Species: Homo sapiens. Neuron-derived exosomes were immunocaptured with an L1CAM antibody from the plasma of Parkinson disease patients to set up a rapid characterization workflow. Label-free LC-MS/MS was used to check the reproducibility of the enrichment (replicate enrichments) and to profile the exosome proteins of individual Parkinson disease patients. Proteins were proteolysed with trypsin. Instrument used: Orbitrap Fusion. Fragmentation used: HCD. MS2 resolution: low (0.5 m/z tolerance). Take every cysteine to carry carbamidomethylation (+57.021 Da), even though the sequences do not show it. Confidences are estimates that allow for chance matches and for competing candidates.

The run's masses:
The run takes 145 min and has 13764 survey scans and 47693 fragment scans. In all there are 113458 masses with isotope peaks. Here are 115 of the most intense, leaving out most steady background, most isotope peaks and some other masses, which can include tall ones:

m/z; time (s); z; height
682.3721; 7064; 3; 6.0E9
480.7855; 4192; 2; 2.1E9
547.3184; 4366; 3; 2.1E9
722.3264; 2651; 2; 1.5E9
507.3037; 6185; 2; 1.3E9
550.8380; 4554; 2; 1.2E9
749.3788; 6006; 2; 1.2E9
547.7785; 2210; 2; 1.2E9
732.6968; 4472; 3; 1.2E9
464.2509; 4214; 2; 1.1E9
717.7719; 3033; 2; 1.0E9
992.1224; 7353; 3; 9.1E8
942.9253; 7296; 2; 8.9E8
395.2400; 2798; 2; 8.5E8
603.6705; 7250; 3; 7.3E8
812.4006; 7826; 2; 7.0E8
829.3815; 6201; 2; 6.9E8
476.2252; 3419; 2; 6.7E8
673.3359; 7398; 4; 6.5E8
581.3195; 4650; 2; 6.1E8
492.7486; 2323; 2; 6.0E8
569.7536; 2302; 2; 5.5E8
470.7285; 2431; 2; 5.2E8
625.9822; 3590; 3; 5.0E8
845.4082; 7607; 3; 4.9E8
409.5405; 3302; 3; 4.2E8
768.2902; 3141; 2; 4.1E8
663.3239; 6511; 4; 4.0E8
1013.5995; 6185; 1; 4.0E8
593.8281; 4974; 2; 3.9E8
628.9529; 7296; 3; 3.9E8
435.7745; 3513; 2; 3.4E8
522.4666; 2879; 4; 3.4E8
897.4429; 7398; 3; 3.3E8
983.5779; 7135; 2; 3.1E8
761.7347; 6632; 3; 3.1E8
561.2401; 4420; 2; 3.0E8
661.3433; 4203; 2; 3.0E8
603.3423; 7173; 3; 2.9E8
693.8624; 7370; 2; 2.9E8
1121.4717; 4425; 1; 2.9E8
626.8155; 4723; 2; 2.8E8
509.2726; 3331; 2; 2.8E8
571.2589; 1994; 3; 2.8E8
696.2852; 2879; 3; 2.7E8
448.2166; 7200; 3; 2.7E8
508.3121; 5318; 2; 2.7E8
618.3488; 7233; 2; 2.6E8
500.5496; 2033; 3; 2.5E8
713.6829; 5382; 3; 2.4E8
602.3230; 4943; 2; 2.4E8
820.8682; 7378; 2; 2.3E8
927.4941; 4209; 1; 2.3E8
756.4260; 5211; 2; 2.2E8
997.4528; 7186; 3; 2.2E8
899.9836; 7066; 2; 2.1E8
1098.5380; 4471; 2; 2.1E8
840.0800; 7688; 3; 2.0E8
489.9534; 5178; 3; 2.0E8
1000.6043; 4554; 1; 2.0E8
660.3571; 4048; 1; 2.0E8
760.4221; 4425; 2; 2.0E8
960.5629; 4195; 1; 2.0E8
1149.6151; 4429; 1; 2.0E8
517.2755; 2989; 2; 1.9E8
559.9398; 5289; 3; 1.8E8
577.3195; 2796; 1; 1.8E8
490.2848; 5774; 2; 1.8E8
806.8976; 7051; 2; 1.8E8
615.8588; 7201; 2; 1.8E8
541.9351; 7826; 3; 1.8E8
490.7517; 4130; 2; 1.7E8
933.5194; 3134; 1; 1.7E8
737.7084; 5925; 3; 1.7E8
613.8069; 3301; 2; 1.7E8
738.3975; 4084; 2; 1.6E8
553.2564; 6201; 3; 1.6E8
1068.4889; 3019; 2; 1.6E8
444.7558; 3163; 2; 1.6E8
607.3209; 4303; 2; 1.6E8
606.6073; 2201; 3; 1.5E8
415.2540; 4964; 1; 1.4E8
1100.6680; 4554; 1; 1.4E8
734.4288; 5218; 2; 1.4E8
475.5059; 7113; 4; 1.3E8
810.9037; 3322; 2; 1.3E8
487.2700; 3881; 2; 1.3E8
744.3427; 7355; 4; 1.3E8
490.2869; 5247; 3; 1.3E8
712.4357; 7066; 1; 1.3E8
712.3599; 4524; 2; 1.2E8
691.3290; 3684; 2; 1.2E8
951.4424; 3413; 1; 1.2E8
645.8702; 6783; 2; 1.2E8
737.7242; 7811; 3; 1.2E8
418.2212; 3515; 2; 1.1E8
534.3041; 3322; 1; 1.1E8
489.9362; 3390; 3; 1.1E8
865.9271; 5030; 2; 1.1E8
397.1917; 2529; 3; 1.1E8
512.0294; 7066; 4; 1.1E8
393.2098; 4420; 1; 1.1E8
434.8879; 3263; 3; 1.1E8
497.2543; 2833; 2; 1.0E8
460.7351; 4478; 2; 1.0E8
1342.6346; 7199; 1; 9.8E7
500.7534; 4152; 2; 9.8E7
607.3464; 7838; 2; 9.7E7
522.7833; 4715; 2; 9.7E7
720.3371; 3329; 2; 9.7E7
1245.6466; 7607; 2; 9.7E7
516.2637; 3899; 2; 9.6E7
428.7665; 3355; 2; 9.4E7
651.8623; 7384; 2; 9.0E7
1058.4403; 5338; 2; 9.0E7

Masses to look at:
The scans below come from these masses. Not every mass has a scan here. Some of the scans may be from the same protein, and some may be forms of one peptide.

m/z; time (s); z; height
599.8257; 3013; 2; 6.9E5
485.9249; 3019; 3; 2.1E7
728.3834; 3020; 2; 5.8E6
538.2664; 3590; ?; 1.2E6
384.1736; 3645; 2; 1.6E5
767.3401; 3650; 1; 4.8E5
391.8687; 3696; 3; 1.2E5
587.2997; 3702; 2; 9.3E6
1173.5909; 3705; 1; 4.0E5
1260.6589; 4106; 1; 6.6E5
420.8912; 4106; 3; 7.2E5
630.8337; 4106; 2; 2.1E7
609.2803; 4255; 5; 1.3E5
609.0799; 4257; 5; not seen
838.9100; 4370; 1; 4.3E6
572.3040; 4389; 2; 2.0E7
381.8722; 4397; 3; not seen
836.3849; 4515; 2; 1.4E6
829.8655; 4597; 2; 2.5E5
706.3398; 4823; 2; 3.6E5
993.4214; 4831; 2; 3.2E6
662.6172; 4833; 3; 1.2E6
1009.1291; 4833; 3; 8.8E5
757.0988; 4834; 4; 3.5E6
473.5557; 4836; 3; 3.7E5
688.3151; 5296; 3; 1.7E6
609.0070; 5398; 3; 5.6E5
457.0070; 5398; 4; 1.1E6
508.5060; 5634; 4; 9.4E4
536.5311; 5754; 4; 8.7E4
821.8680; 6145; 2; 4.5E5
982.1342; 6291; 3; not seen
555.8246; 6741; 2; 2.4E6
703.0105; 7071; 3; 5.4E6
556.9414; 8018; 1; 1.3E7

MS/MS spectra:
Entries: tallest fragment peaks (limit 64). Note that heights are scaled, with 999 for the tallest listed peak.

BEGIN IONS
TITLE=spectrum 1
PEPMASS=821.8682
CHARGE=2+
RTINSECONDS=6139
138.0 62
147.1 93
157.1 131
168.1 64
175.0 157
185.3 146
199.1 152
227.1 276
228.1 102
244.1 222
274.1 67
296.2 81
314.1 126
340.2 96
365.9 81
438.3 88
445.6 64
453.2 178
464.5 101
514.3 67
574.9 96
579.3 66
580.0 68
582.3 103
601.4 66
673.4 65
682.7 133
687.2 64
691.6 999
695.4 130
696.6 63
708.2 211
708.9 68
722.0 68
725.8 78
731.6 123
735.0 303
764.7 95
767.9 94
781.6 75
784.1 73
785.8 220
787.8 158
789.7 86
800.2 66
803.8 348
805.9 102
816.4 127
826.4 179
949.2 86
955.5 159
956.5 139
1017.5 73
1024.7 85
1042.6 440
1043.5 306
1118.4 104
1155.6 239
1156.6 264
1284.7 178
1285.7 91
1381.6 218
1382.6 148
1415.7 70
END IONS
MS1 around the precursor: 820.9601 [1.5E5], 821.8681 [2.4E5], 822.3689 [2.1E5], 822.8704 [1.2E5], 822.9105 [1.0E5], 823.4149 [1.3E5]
Candidate: SSSPELSEMLEYDR
Reliability: 99%
Labelled peaks: 147.1 = a2, 157.1 = b2-H2O or y1-H2O, 175.0 = b2 or y1, 244.1 = b3-H2O, 453.2 = y3, 582.3 = y4, 601.4 = b6, 691.6 = y11 2+, 695.4 = y5, 696.6 = y5 iso1, 725.8 = y12-H2O 2+, 735.0 = y12 2+, 826.4 = y6, 955.5 = y7, 1042.6 = y8, 1043.5 = y8 iso1, 1155.6 = y9, 1284.7 = y10, 1285.7 = y10 iso1, 1381.6 = y11, 1382.6 = y11 iso1

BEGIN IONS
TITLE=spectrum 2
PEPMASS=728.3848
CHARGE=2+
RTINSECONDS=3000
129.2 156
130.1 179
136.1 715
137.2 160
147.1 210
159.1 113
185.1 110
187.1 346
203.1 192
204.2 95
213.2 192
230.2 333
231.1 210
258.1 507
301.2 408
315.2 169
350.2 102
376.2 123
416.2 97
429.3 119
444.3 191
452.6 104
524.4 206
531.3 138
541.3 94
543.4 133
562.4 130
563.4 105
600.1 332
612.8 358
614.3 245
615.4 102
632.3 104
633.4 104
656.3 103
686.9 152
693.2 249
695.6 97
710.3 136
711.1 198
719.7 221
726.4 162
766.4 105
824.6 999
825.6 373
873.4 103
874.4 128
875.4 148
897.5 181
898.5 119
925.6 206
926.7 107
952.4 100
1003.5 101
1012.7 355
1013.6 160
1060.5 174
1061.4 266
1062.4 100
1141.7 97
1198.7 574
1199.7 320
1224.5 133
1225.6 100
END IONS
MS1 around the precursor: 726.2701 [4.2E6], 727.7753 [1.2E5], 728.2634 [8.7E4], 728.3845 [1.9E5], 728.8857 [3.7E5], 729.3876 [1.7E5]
Candidate: AWGESTPLANKPGK
Reliability: 99%
Labelled peaks: 129.2 = y1-H2O, 130.1 = y1-NH3, 147.1 = y1, 159.1 = immonium W, 204.2 = y2, 230.2 = a2, 258.1 = b2, 301.2 = y3, 315.2 = b3, 416.2 = a4, 429.3 = y4, 444.3 = b4, 531.3 = b5, 543.4 = y5, 600.1 = y12 2+, 614.3 = b6-H2O or y6, 632.3 = b6, 693.2 = y13 2+, 719.7 = prec-H2O 2+, 824.6 = y8, 825.6 = y8 iso1, 925.6 = y9, 926.7 = y9 iso1, 1012.7 = y10, 1013.6 = y10 iso1, 1141.7 = y11, 1198.7 = y12, 1199.7 = y12 iso1

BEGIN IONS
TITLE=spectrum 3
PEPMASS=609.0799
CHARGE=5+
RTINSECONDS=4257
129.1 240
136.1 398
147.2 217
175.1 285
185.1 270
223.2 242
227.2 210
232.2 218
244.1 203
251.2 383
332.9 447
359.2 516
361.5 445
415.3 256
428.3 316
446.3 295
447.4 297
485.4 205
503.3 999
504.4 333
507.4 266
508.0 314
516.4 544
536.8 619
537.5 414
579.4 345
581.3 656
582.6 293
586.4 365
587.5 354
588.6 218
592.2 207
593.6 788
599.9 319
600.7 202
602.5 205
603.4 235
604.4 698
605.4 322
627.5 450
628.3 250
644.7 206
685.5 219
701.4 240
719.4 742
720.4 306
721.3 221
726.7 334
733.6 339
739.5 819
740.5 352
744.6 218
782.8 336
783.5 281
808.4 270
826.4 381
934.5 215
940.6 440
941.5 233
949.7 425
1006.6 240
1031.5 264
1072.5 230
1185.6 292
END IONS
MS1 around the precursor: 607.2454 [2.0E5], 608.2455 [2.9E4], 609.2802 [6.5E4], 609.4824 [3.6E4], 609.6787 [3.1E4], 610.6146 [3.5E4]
Candidate: HLSQDTGSPSGM(ox)RPWEDLPSQDTGSPSR
Reliability: 98%
Labelled peaks: 175.1 = y1, 223.2 = a2, 244.1 = y2-H2O, 251.2 = b2, 359.2 = y3, 446.3 = y4, 485.4 = y5-H2O, 503.3 = y5, 504.4 = y5 iso1, 516.4 = y10 2+, 581.3 = b5, 604.4 = y6, 605.4 = y6 iso1, 719.4 = y7, 720.4 = y7 iso1, 739.5 = b7 or y20 3+, 808.4 = b8-H2O, 826.4 = b8, 934.5 = y9, 940.6 = b17-H2O 2+, 949.7 = b17 2+, 1031.5 = y10

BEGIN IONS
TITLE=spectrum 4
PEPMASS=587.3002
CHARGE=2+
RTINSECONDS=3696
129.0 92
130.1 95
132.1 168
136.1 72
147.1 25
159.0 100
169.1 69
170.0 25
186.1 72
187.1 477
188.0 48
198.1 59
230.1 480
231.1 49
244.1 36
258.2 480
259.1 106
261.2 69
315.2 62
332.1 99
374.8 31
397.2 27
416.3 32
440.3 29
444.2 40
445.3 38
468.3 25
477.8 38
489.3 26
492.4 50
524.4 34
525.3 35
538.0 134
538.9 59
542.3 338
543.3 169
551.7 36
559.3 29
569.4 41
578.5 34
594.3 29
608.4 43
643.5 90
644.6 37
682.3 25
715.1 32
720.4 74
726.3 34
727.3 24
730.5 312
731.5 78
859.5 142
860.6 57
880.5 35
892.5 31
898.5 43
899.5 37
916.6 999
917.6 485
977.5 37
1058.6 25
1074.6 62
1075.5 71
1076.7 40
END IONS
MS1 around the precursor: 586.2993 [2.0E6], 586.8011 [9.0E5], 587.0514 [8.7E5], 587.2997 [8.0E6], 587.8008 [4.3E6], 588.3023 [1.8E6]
Compared with scan 2, the neutral mass is about 282.17 Da lighter. The peaks in common include scan 2's b2, b3, b4 and y1. Moved by the same mass: scan 2's y5 to 261.2 (y2 here), y8 to 542.3 (y5 here), y9 to 643.5 (y6 here), y10 to 730.5 (y7 here), y11 to 859.5 (y8 here).
Candidate: AWGESTPLANK
Reliability: 99%
Labelled peaks: 129.0 = y1-H2O, 130.1 = y1-NH3, 147.1 = y1, 159.0 = immonium W, 230.1 = a2, 244.1 = y2-NH3, 258.2 = b2, 261.2 = y2, 315.2 = b3, 332.1 = y3, 416.3 = a4, 444.2 = b4, 445.3 = y4, 524.4 = y5-H2O, 525.3 = y5-NH3, 542.3 = y5, 578.5 = prec-H2O 2+, 643.5 = y6, 644.6 = y6 iso1, 730.5 = y7, 731.5 = y7 iso1, 859.5 = y8, 860.6 = y8 iso1, 898.5 = y9-H2O, 916.6 = y9, 917.6 = y9 iso1

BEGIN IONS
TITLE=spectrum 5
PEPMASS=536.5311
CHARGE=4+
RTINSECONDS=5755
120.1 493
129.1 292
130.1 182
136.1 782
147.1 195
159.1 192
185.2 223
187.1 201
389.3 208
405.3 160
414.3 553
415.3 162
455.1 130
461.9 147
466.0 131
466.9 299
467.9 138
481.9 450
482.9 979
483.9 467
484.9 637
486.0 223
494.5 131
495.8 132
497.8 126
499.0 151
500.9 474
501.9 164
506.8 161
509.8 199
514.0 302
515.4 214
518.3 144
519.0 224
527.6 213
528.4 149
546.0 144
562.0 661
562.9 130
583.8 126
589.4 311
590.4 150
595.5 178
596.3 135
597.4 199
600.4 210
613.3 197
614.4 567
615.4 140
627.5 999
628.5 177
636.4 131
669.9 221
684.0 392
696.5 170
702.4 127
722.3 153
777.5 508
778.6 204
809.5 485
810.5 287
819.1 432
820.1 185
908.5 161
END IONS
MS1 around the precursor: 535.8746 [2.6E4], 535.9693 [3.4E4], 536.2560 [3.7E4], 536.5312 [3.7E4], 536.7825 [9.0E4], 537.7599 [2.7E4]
Candidate: KSHEFHAIN(deam)GMIYSLPGLK
Reliability: 85%
Labelled peaks: 120.1 = immonium F, 129.1 = y1-H2O, 136.1 = immonium Y, 147.1 = y1, 389.3 = y7 2+, 414.3 = y4, 415.3 = y4 iso1, 527.6 = y5, 562.0 = b10 2+, 597.4 = y11 2+ or y6-NH3, 614.4 = y6, 615.4 = y6 iso1, 627.5 = b11 2+, 684.0 = b12 2+, 777.5 = y7, 778.6 = y7 iso1

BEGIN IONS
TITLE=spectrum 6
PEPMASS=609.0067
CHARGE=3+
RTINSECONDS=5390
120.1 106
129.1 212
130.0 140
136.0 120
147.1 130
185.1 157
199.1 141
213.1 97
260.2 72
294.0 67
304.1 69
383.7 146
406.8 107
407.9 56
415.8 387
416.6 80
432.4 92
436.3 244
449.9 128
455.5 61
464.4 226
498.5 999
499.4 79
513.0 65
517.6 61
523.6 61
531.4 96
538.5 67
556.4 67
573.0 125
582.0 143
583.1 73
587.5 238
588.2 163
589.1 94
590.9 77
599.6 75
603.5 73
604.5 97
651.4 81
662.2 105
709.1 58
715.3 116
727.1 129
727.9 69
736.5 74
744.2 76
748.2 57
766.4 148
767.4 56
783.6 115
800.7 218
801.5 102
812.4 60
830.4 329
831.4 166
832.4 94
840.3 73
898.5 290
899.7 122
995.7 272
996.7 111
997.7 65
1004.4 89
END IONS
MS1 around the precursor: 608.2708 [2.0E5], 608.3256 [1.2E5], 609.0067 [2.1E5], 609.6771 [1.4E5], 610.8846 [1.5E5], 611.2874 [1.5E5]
Candidate: M(ox)RPWKDPPSDLLLLK
Reliability: 99%
Labelled peaks: 120.1 = a1, 129.1 = y1-H2O, 147.1 = y1, 260.2 = y2, 304.1 = b2, 415.8 = b6 2+, 449.9 = y8 2+, 464.4 = b7 2+, 498.5 = y9 2+, 513.0 = b8 2+, 599.6 = y5, 715.3 = b5, 727.1 = b12 2+, 783.6 = b13 2+, 812.4 = b6-H2O, 830.4 = b6, 831.4 = b6 iso1, 840.3 = b14 2+, 898.5 = y8, 899.7 = y8 iso1, 995.7 = y9, 996.7 = y9 iso1

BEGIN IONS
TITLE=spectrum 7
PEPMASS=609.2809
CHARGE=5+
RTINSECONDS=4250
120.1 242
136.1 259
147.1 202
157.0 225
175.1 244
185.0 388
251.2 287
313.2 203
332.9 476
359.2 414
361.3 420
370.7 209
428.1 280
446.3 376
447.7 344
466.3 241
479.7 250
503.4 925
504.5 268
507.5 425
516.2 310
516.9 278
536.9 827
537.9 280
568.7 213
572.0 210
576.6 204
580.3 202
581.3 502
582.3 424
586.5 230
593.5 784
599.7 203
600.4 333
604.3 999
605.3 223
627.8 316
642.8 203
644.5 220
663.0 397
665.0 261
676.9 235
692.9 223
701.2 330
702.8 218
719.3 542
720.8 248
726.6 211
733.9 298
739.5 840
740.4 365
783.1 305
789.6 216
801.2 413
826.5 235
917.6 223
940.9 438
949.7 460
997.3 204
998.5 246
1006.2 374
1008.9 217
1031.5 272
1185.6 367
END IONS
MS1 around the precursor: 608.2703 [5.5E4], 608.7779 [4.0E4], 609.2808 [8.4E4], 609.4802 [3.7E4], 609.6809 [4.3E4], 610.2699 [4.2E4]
Candidate: HLSQDTGSPSGM(ox)RPWEDLPSQDTGSPSR at M+1
Reliability: 90%
Labelled peaks: 175.1 = y1, 251.2 = b2, 359.2 = y3, 446.3 = y4, 466.3 = b4, 503.4 = y5, 504.5 = y5 iso1, 581.3 = b5, 604.3 = y6, 605.3 = y6 iso1, 719.3 = y7, 739.5 = y20 3+ or b7, 826.5 = b8, 949.7 = b17 2+, 1006.2 = b18 2+, 1031.5 = y10

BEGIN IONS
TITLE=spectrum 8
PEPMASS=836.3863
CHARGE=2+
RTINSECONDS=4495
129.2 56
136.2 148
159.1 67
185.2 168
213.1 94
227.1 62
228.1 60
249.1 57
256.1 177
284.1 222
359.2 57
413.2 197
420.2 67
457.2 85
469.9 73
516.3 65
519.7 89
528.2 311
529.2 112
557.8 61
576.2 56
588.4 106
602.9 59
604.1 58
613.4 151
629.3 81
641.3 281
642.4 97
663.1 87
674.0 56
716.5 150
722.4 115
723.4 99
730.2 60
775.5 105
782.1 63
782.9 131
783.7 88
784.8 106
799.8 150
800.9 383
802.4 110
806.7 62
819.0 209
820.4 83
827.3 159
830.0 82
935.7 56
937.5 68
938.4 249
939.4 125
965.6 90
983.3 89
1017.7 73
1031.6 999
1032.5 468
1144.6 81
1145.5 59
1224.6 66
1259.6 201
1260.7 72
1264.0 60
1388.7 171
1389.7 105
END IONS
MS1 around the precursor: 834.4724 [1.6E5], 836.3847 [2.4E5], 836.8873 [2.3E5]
Against scan 3, this peptide measures about 1369.61 Da lighter. The peaks in common include that scan's y3, y10 and y10 2+.
Candidate: PWEDLPSQDTGSPSR
Reliability: 85%
Labelled peaks: 159.1 = immonium W, 256.1 = a2, 284.1 = b2, 359.2 = y3, 413.2 = b3, 516.3 = y10 2+, 528.2 = b4, 529.2 = b4 iso1, 613.4 = a5, 641.3 = b5, 642.4 = b5 iso1, 827.3 = prec-H2O 2+, 1031.6 = y10, 1032.5 = y10 iso1, 1144.6 = y11, 1145.5 = y11 iso1, 1259.6 = y12, 1260.7 = y12 iso1, 1388.7 = y13, 1389.7 = y13 iso1

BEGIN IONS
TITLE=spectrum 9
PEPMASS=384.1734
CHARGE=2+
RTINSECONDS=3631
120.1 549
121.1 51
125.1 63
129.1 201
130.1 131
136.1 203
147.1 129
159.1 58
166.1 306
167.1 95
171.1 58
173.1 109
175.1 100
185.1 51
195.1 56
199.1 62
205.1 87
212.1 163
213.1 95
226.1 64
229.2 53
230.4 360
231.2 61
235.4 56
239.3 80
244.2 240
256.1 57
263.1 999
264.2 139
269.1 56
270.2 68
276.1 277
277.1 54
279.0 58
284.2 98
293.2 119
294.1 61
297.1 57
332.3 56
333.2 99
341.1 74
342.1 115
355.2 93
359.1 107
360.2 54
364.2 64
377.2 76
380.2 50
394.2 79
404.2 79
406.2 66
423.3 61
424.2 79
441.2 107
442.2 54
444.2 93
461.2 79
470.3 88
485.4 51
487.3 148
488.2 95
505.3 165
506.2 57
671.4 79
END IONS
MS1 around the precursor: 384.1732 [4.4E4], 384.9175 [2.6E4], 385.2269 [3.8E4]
Candidate: AGM(ox)QTPF
Reliability: 98%
Labelled peaks: 120.1 = immonium F, 129.1 = b2, 166.1 = y1, 263.1 = y2, 276.1 = b3, 364.2 = y3, 404.2 = b4, 487.3 = b5-H2O, 505.3 = b5, 506.2 = b5 iso1

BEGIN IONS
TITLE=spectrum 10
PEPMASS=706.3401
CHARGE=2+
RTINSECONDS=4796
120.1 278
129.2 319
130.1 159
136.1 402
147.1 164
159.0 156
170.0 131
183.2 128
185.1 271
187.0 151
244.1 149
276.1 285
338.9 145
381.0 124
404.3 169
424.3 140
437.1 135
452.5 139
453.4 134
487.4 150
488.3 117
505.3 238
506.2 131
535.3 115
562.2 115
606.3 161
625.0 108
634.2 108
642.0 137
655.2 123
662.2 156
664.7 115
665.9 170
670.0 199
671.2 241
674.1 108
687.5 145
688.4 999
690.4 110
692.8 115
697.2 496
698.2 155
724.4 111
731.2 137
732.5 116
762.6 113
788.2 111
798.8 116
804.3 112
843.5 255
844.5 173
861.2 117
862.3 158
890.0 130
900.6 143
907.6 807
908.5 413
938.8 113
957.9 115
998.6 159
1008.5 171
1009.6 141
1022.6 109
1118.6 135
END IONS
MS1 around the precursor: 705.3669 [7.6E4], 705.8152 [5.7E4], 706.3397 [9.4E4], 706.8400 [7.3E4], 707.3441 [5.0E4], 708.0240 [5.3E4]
Compared with scan 9, the neutral mass is about 644.33 Da heavier. Recurring here: scan 9's b2, b3, b4 and b5. Moved by the same mass: that scan's y2 to 907.6 (y7 here), y3 to 1008.5 (y8 here).
Candidate: AGM(ox)QTPFLIM(ox)DR
Reliability: 99%
Labelled peaks: 120.1 = immonium F, 129.2 = b2, 276.1 = b3, 404.3 = b4, 437.1 = y3, 505.3 = b5, 697.2 = prec-H2O 2+, 907.6 = y7, 908.5 = y7 iso1, 1008.5 = y8, 1118.6 = y9-H2O

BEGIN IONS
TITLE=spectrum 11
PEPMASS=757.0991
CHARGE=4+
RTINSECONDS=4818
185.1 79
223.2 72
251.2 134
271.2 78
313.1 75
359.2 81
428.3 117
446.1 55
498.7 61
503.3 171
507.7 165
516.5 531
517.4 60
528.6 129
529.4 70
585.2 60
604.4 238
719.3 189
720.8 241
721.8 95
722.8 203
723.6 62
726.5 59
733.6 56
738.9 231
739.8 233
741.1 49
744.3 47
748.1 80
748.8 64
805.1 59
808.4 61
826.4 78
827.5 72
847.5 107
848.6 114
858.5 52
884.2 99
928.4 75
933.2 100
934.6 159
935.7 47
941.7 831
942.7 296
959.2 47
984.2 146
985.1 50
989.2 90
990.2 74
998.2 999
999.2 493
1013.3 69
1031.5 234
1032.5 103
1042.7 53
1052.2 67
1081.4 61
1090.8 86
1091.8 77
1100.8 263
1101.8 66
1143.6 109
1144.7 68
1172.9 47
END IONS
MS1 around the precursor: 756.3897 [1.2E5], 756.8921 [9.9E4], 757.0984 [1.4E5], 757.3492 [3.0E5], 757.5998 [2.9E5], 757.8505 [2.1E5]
Relative to scan 3, the neutral mass is about 16.00 Da lighter. Recurring here: that scan's y3, y4, y5, y6, y7, y9, y10 and y10 2+. Shifted by that mass, divided by the ion's charge: that scan's b17 2+ to 941.7.
Candidate: HLSQDTGSPSGMRPWEDLPSQDTGSPSR
Reliability: 99%
Labelled peaks: 223.2 = a2, 251.2 = b2, 359.2 = y3, 428.3 = y4-H2O, 446.1 = y4, 503.3 = y5, 516.5 = y10 2+, 604.4 = y6, 719.3 = y7, 726.5 = b14 2+, 826.4 = b8, 847.5 = y8, 884.2 = b16 2+, 934.6 = y9, 935.7 = y9 iso1, 941.7 = b17 2+, 989.2 = b18-H2O 2+, 998.2 = b18 2+, 1031.5 = y10, 1032.5 = y10 iso1, 1052.2 = y19 2+, 1100.8 = y20 2+, 1172.9 = y22 2+

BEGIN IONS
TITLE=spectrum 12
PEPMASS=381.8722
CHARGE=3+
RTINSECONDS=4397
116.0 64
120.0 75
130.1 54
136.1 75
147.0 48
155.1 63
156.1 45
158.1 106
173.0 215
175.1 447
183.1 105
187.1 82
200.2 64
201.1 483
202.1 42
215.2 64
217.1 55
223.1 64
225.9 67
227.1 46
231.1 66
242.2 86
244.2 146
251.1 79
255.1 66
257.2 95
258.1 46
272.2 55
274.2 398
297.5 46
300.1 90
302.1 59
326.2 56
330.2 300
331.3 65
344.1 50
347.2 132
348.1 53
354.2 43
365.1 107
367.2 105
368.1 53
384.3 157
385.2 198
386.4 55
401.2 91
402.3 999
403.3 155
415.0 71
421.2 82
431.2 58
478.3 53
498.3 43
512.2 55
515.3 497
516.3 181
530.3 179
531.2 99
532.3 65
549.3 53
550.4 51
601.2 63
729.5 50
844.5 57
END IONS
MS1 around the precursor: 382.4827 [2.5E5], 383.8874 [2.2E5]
Candidate: AEVDDVIQVR
Reliability: 99%
Labelled peaks: 158.1 = y1-NH3, 173.0 = a2, 175.1 = y1, 183.1 = b2-H2O, 201.1 = b2, 272.2 = a3, 274.2 = y2, 300.1 = b3, 365.1 = y6 2+, 384.3 = y3-H2O, 385.2 = y3-NH3, 386.4 = y3-NH3 iso1, 402.3 = y3, 403.3 = y3 iso1, 498.3 = y4-NH3, 512.2 = b5-H2O, 515.3 = y4, 516.3 = y4 iso1, 530.3 = b5, 729.5 = y6, 844.5 = y7

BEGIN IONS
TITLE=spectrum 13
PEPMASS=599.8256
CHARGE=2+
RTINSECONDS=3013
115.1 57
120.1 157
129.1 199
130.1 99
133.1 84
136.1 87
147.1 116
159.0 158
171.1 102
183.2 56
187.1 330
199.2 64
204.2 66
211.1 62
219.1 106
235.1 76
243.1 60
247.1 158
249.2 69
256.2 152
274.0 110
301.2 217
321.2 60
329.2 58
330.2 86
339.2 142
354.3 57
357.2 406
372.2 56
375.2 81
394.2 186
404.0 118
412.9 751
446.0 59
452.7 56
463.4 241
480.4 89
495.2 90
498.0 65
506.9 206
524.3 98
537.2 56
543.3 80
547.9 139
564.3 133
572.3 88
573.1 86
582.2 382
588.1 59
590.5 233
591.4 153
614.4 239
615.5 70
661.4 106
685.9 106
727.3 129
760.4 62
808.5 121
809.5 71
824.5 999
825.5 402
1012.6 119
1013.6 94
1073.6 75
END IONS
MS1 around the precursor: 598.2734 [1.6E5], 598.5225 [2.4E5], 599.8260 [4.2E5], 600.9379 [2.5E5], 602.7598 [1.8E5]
Against scan 2, the neutral mass is about 257.12 Da lighter. Recurring here: scan 2's y1, y2, y3, y5, y8 and y10. Moved by the same mass: that scan's b4 to 187.1 (b2 here), b5 to 274.0 (b3 here), b6 to 375.2 (b4 here).
Candidate: GESTPLANKPGK
Reliability: 99%
Labelled peaks: 129.1 = y1-H2O, 147.1 = y1, 159.0 = a2, 187.1 = b2, 204.2 = y2, 256.2 = b3-H2O, 274.0 = b3, 301.2 = y3, 357.2 = b4-H2O, 375.2 = b4, 412.9 = y8 2+, 463.4 = y9 2+, 506.9 = y10 2+, 543.3 = y5, 614.4 = y6, 615.5 = y6 iso1, 727.3 = y7, 824.5 = y8, 825.5 = y8 iso1, 1012.6 = y10, 1013.6 = y10 iso1

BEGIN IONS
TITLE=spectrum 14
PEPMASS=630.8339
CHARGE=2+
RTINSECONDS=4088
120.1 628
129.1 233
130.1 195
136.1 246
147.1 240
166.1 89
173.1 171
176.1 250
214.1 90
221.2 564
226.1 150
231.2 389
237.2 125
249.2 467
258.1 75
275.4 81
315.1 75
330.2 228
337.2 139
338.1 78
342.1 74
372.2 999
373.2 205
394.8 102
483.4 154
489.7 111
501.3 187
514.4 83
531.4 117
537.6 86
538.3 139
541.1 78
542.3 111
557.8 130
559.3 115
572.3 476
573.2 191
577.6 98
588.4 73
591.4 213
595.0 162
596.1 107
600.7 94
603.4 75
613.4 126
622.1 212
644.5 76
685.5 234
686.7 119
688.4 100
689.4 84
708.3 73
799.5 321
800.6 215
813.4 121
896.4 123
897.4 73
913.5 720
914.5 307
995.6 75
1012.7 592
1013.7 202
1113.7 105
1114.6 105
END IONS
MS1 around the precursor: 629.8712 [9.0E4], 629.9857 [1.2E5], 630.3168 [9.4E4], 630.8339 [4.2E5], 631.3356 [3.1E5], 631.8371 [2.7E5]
Candidate: FTVNNLAEPQK
Reliability: 99%
Labelled peaks: 129.1 = y1-H2O, 147.1 = y1, 221.2 = a2, 231.2 = b2-H2O, 249.2 = b2, 258.1 = y2-NH3, 275.4 = y2, 330.2 = b3-H2O, 372.2 = y3, 373.2 = y3 iso1, 501.3 = y4, 559.3 = b5-NH3, 572.3 = y5, 573.2 = y5 iso1, 622.1 = prec-H2O 2+, 685.5 = y6, 799.5 = y7, 800.6 = y7 iso1, 913.5 = y8, 914.5 = y8 iso1, 995.6 = y9-NH3, 1012.7 = y9, 1013.7 = y9 iso1, 1113.7 = y10, 1114.6 = b10

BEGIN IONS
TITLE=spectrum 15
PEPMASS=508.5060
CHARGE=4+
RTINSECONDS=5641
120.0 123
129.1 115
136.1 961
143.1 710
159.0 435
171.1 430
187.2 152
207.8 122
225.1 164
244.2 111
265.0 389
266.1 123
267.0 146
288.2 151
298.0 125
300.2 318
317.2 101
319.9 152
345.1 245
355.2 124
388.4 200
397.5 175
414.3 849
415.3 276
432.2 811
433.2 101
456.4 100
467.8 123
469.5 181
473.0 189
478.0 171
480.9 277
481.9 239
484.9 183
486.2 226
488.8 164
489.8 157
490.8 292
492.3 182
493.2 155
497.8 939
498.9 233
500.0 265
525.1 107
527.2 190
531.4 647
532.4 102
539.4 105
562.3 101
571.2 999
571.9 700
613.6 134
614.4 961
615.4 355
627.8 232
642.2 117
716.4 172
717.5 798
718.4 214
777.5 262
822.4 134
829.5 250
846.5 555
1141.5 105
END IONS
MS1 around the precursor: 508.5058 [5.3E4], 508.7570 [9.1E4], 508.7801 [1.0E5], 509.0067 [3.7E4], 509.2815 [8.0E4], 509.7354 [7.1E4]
Compared with scan 5, the neutral mass is about 112.10 Da lighter. Shared peaks include that scan's y4, y5, y6 and y7. Moved by the same mass, divided by the ion's charge: scan 5's b11 2+ to 571.2 (b10 2+ here), b12 2+ to 627.8 (b11 2+ here).
Candidate: SHEFHAIN(deam)GM(ox)IYSLPGLK
Reliability: 95%
Labelled peaks: 120.0 = immonium F, 129.1 = y1-H2O, 136.1 = immonium Y, 159.0 = y3 2+, 207.8 = y4 2+, 225.1 = b2, 317.2 = y3, 319.9 = b5 2+, 355.2 = b6 2+, 414.3 = y4, 415.3 = y4 iso1, 469.5 = b8 2+, 488.8 = b9-H2O 2+, 497.8 = b9 2+, 527.2 = y5, 562.3 = b10-H2O 2+, 571.2 = b10 2+, 614.4 = y6, 615.4 = y6 iso1, 627.8 = b11 2+, 777.5 = y7, 822.4 = b7, 1141.5 = b10

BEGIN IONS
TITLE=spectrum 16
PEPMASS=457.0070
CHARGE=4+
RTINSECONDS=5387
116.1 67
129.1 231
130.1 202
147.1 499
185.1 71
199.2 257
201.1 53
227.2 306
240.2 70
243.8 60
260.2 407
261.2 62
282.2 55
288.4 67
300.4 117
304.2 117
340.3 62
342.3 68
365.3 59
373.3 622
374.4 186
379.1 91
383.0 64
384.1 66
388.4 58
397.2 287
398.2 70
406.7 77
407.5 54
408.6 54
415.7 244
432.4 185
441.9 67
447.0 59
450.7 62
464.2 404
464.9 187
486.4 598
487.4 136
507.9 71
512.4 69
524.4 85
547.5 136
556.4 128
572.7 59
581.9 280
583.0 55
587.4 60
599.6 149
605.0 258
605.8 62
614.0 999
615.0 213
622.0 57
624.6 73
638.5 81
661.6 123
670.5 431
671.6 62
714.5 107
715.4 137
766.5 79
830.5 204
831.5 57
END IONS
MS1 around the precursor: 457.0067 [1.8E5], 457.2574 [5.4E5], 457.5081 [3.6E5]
Same neutral mass as scan 6, at another charge and at about the same time. Shared peaks include that scan's b2, b5, b6 2+, b7 2+, y1, y2 and y5.
Candidate: M(ox)RPWKDPPSDLLLLK
Reliability: 95%
Labelled peaks: 129.1 = y1-H2O, 147.1 = y1, 201.1 = b3 2+, 243.8 = y4 2+, 260.2 = y2, 300.4 = y5 2+, 304.2 = b2, 373.3 = y3, 374.4 = y3 iso1, 415.7 = b6 2+, 464.2 = b7 2+, 486.4 = y4, 487.4 = y4 iso1, 587.4 = b4, 599.6 = y5, 605.0 = b10-H2O 2+, 614.0 = b10 2+, 661.6 = b11-H2O 2+, 670.5 = b11 2+, 714.5 = y6, 715.4 = b5, 830.5 = b6 or y14-H2O 2+

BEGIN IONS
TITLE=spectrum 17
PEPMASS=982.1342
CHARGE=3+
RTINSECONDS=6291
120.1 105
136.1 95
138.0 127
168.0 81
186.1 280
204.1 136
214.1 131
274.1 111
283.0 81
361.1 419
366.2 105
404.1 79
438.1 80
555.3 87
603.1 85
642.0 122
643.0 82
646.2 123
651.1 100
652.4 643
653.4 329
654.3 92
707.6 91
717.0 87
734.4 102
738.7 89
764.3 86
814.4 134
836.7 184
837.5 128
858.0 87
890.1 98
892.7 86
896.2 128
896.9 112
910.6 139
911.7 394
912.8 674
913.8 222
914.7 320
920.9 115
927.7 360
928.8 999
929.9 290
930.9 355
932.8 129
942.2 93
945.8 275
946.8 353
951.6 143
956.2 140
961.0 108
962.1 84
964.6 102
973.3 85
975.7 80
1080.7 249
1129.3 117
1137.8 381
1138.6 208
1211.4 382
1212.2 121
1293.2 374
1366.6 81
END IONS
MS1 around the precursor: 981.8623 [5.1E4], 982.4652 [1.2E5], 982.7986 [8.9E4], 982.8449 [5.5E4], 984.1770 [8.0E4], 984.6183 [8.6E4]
Candidate: NVM(ox)YFN(deam)GNSDASTIKENQFDPPIVAR
Reliability: 45%
Other contenders: NVM(ox)YFNGN(deam)SDASTIKENQFDPPIVAR [30%]; NVM(ox)YFNGNSDASTIKEN(deam)QFDPPIVAR [5%]
The peaks do not settle the modification site.
Labelled peaks for the leading candidate: 120.1 = immonium F, 136.1 = immonium Y, 186.1 = a2, 214.1 = b2, 361.1 = b3, 555.3 = y5, 652.4 = y6, 653.4 = y6 iso1, 707.6 = y12 2+, 764.3 = y13 2+, 814.4 = y14 2+, 858.0 = y15 2+, 914.7 = y8, 1137.8 = y21 2+, 1211.4 = y22 2+, 1366.6 = y24 2+

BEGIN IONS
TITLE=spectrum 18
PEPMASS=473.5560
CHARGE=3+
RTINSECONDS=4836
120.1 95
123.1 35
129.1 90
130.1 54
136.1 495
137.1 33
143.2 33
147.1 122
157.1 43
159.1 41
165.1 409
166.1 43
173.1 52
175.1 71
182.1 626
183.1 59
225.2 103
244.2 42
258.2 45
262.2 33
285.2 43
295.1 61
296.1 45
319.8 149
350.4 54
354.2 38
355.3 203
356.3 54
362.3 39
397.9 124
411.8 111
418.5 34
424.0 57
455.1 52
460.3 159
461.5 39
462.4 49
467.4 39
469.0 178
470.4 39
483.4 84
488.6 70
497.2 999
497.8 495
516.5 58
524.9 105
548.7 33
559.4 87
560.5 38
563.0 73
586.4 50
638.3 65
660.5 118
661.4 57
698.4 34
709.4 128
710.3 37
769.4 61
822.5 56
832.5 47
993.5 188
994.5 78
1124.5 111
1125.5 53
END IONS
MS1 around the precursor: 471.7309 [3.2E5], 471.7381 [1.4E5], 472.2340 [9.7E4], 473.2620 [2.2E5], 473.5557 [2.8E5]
Against scan 15, the neutral mass is about 612.35 Da lighter. The peaks in common include that scan's b2, b5 2+, b6 2+ and b7.
Candidate: SHEFHAINGMIY
Reliability: 99%
Labelled peaks: 120.1 = immonium F, 136.1 = immonium Y, 165.1 = y1-NH3, 182.1 = y1, 225.2 = b2, 295.1 = y2, 319.8 = b5 2+, 354.2 = b3, 355.3 = b6 2+, 411.8 = b7 2+, 469.0 = b8 2+, 483.4 = y4, 497.2 = b9 2+, 563.0 = b10 2+, 638.3 = b5, 709.4 = b6, 822.5 = b7, 993.5 = b9, 994.5 = b9 iso1, 1124.5 = b10, 1125.5 = b10 iso1

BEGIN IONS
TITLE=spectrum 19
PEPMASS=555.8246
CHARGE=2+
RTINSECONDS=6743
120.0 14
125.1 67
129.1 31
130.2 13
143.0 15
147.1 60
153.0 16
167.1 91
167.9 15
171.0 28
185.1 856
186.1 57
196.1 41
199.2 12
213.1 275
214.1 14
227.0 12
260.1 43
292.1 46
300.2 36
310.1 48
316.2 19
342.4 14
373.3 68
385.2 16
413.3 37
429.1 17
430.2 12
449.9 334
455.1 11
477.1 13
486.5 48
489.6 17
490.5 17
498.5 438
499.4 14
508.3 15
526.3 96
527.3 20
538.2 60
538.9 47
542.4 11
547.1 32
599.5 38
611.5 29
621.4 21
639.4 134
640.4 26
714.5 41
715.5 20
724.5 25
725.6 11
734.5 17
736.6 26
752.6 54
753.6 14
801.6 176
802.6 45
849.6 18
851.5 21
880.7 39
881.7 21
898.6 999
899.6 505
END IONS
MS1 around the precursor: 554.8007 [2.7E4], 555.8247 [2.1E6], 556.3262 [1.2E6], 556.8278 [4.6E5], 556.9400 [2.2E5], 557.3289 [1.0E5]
Relative to scan 6, this peptide measures about 714.36 Da lighter. Shared peaks include that scan's y1, y2, y5, y8, y8 2+ and y9 2+.
Candidate: DPPSDLLLLK
Reliability: 99%
Labelled peaks: 129.1 = y1-H2O, 147.1 = y1, 185.1 = a2, 213.1 = b2, 260.1 = y2, 292.1 = b3-H2O, 300.2 = y5 2+, 310.1 = b3, 373.3 = y3, 449.9 = y8 2+, 486.5 = y4, 498.5 = y9 2+, 599.5 = y5, 714.5 = y6, 715.5 = y6 iso1, 801.6 = y7, 802.6 = y7 iso1, 851.5 = b8, 898.6 = y8, 899.6 = y8 iso1

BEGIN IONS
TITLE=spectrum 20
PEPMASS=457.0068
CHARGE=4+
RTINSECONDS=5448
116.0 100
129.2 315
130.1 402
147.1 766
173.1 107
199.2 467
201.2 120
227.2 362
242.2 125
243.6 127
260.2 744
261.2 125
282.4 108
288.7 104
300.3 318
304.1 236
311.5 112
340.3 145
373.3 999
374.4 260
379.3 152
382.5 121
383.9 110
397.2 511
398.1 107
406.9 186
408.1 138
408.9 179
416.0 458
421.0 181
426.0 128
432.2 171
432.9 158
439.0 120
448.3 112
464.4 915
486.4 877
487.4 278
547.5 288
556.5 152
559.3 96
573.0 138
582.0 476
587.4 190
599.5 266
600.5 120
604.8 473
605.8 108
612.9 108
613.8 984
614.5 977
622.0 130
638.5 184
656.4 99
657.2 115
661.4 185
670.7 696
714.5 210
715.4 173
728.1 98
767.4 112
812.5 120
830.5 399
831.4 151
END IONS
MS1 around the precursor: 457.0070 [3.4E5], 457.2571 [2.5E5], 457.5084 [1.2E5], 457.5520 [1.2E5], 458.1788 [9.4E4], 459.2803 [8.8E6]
Same neutral mass as scan 6, at another charge. Recurring here: scan 6's b2, b6, b6 2+, b7 2+, y1, y2 and y5.
Candidate: M(ox)RPWKDPPSDLLLLK
Reliability: 99%
Labelled peaks: 129.2 = y1-H2O, 147.1 = y1, 201.2 = b3 2+, 242.2 = y2-H2O, 260.2 = y2, 300.3 = y5 2+, 304.1 = b2, 373.3 = y3, 374.4 = y3 iso1, 416.0 = b6 2+, 464.4 = b7 2+, 486.4 = y4, 487.4 = y4 iso1, 556.5 = b9 2+, 559.3 = a4, 587.4 = b4, 599.5 = y5, 600.5 = y5 iso1, 604.8 = b10-H2O 2+, 613.8 = b10 2+, 670.7 = b11 2+, 714.5 = y6, 830.5 = b6, 831.4 = b6 iso1

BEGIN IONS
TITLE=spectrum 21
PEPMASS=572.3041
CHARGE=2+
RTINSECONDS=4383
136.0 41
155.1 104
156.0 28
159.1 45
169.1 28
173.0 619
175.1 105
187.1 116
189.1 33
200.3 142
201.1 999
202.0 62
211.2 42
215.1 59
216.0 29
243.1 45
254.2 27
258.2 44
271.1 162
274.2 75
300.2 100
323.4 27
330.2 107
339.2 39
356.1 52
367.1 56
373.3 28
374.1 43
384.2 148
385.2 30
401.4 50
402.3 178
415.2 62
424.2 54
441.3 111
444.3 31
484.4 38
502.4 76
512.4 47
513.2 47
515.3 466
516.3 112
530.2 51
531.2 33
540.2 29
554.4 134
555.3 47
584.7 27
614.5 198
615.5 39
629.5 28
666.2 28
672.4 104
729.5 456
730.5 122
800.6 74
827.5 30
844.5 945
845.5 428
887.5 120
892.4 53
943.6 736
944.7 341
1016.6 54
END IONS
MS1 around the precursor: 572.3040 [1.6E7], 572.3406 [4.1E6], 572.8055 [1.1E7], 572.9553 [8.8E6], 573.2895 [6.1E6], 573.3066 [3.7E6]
The same neutral mass as scan 12, at another charge and at about the same time. Shared peaks include scan 12's b3, b5, y1, y2, y3, y4, y6 and y7.
Candidate: AEVDDVIQVR
Reliability: 99%
Labelled peaks: 173.0 = a2, 175.1 = y1, 201.1 = b2, 274.2 = y2, 300.2 = b3, 384.2 = y3-H2O, 402.3 = y3, 415.2 = b4, 512.4 = b5-H2O, 515.3 = y4, 516.3 = y4 iso1, 530.2 = b5, 614.5 = y5, 615.5 = y5 iso1, 729.5 = y6, 730.5 = y6 iso1, 827.5 = y7-NH3, 844.5 = y7, 845.5 = y7 iso1, 943.6 = y8, 944.7 = y8 iso1

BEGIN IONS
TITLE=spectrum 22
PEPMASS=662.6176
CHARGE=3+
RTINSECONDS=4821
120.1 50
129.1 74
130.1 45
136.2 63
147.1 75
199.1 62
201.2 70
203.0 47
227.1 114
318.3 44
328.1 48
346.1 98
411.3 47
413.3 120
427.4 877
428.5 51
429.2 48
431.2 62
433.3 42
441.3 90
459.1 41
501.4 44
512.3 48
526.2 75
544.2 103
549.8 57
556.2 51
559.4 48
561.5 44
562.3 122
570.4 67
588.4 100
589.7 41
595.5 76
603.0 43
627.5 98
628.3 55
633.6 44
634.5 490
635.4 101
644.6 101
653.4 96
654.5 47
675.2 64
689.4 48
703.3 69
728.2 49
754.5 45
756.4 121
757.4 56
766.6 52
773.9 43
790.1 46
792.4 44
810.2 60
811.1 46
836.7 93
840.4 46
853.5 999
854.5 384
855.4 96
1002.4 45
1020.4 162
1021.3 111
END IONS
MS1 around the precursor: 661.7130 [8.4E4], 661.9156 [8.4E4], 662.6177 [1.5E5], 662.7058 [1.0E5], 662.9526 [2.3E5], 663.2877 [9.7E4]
Candidate: ETDIEDSDDIPEDTTYK
Reliability: 99%
Labelled peaks: 136.2 = immonium Y, 147.1 = y1, 328.1 = b3-H2O, 346.1 = b3, 411.3 = y3, 427.4 = y7 2+, 441.3 = b4-H2O, 512.3 = y4, 588.4 = b5, 627.5 = y5, 703.3 = b6, 756.4 = y6, 757.4 = y6 iso1, 853.5 = y7, 854.5 = y7 iso1, 1002.4 = b9-H2O, 1020.4 = b9, 1021.3 = b9 iso1

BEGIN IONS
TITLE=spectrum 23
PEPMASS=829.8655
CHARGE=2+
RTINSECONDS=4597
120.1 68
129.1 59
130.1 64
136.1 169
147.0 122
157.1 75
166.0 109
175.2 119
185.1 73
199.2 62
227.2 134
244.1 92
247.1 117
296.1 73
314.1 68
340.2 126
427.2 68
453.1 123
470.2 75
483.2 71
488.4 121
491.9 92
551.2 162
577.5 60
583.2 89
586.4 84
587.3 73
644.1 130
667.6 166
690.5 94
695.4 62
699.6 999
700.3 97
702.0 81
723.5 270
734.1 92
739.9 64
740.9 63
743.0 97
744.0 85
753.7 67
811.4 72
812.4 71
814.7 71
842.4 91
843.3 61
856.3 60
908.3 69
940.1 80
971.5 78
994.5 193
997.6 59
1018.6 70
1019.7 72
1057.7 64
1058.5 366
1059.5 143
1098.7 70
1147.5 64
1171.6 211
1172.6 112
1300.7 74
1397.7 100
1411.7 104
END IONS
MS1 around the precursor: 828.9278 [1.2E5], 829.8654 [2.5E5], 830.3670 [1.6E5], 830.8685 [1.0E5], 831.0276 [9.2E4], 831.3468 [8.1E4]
Against scan 1, this peptide measures about 15.99 Da heavier. The peaks in common include scan 1's y5. Moved by the same mass: scan 1's y6 to 842.4, y7 to 971.5, y8 to 1058.5, y9 to 1171.6, y10 to 1300.7.
Candidate: SSSPELSEM(ox)LEYDR
Reliability: 99%
Labelled peaks: 136.1 = immonium Y, 147.0 = a2, 157.1 = b2-H2O, 175.2 = b2 or y1, 244.1 = b3-H2O, 470.2 = b5-H2O, 488.4 = b5, 583.2 = b6-H2O, 586.4 = y9 2+, 690.5 = y11-H2O 2+, 695.4 = y5, 699.6 = y11 2+, 734.1 = y12-H2O 2+, 743.0 = y12 2+, 842.4 = y6, 843.3 = y6 iso1, 971.5 = y7, 1058.5 = y8, 1171.6 = y9, 1172.6 = y9 iso1, 1300.7 = y10, 1397.7 = y11

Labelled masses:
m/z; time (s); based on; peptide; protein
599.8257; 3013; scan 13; GESTPLANKPGK; F5
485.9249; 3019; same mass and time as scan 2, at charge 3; AWGESTPLANKPGK; F5
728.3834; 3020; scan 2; AWGESTPLANKPGK; F5
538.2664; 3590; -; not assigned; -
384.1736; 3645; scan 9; AGM(ox)QTPF; F5
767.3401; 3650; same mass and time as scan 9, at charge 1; AGM(ox)QTPF; F5
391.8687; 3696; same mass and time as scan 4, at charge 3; AWGESTPLANK; F5
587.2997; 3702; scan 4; AWGESTPLANK; F5
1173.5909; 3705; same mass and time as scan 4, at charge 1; AWGESTPLANK; F5
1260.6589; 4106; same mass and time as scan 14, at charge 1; FTVNNLAEPQK; F5
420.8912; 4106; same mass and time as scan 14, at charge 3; FTVNNLAEPQK; F5
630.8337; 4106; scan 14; FTVNNLAEPQK; F5
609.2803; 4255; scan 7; HLSQDTGSPSGM(ox)RPWEDLPSQDTGSPSR at M+1; F5
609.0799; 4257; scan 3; HLSQDTGSPSGM(ox)RPWEDLPSQDTGSPSR; F5
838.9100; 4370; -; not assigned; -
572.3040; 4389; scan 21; AEVDDVIQVR; F5
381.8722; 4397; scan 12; AEVDDVIQVR; F5
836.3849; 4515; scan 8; PWEDLPSQDTGSPSR; F5
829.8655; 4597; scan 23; SSSPELSEM(ox)LEYDR; F5
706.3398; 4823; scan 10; AGM(ox)QTPFLIM(ox)DR; F5
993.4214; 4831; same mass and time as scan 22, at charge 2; ETDIEDSDDIPEDTTYK; F5
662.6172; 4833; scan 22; ETDIEDSDDIPEDTTYK; F5
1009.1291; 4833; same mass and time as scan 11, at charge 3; HLSQDTGSPSGMRPWEDLPSQDTGSPSR; F5
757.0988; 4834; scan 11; HLSQDTGSPSGMRPWEDLPSQDTGSPSR; F5
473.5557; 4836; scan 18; SHEFHAINGMIY; F5
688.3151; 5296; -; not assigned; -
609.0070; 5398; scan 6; M(ox)RPWKDPPSDLLLLK; F5
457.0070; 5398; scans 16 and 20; M(ox)RPWKDPPSDLLLLK; F5
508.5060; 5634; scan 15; SHEFHAIN(deam)GM(ox)IYSLPGLK; F5
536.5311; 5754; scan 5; KSHEFHAIN(deam)GMIYSLPGLK; F5
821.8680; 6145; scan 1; SSSPELSEMLEYDR; F5
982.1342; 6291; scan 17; NVM(ox)YFN(deam)GNSDASTIKENQFDPPIVAR (only a guess); F5, if the peptide is right
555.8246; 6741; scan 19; DPPSDLLLLK; F5
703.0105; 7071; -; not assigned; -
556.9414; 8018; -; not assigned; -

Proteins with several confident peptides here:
- Scans 1, 2, 3, 4, 5, 6, 7, 8, 9, 10, 11, 12, 13, 14, 15, 16, 18, 19, 20, 21, 22 and 23: 16 peptides of Coagulation factor V (F5, P12259). These scans cover residues 786-796, 893-935, 981-994, 1148-1161, 1600-1616, 1650-1659, 1801-1819 and 1894-1905 of its 2224 residues. Scan 17 may belong here too.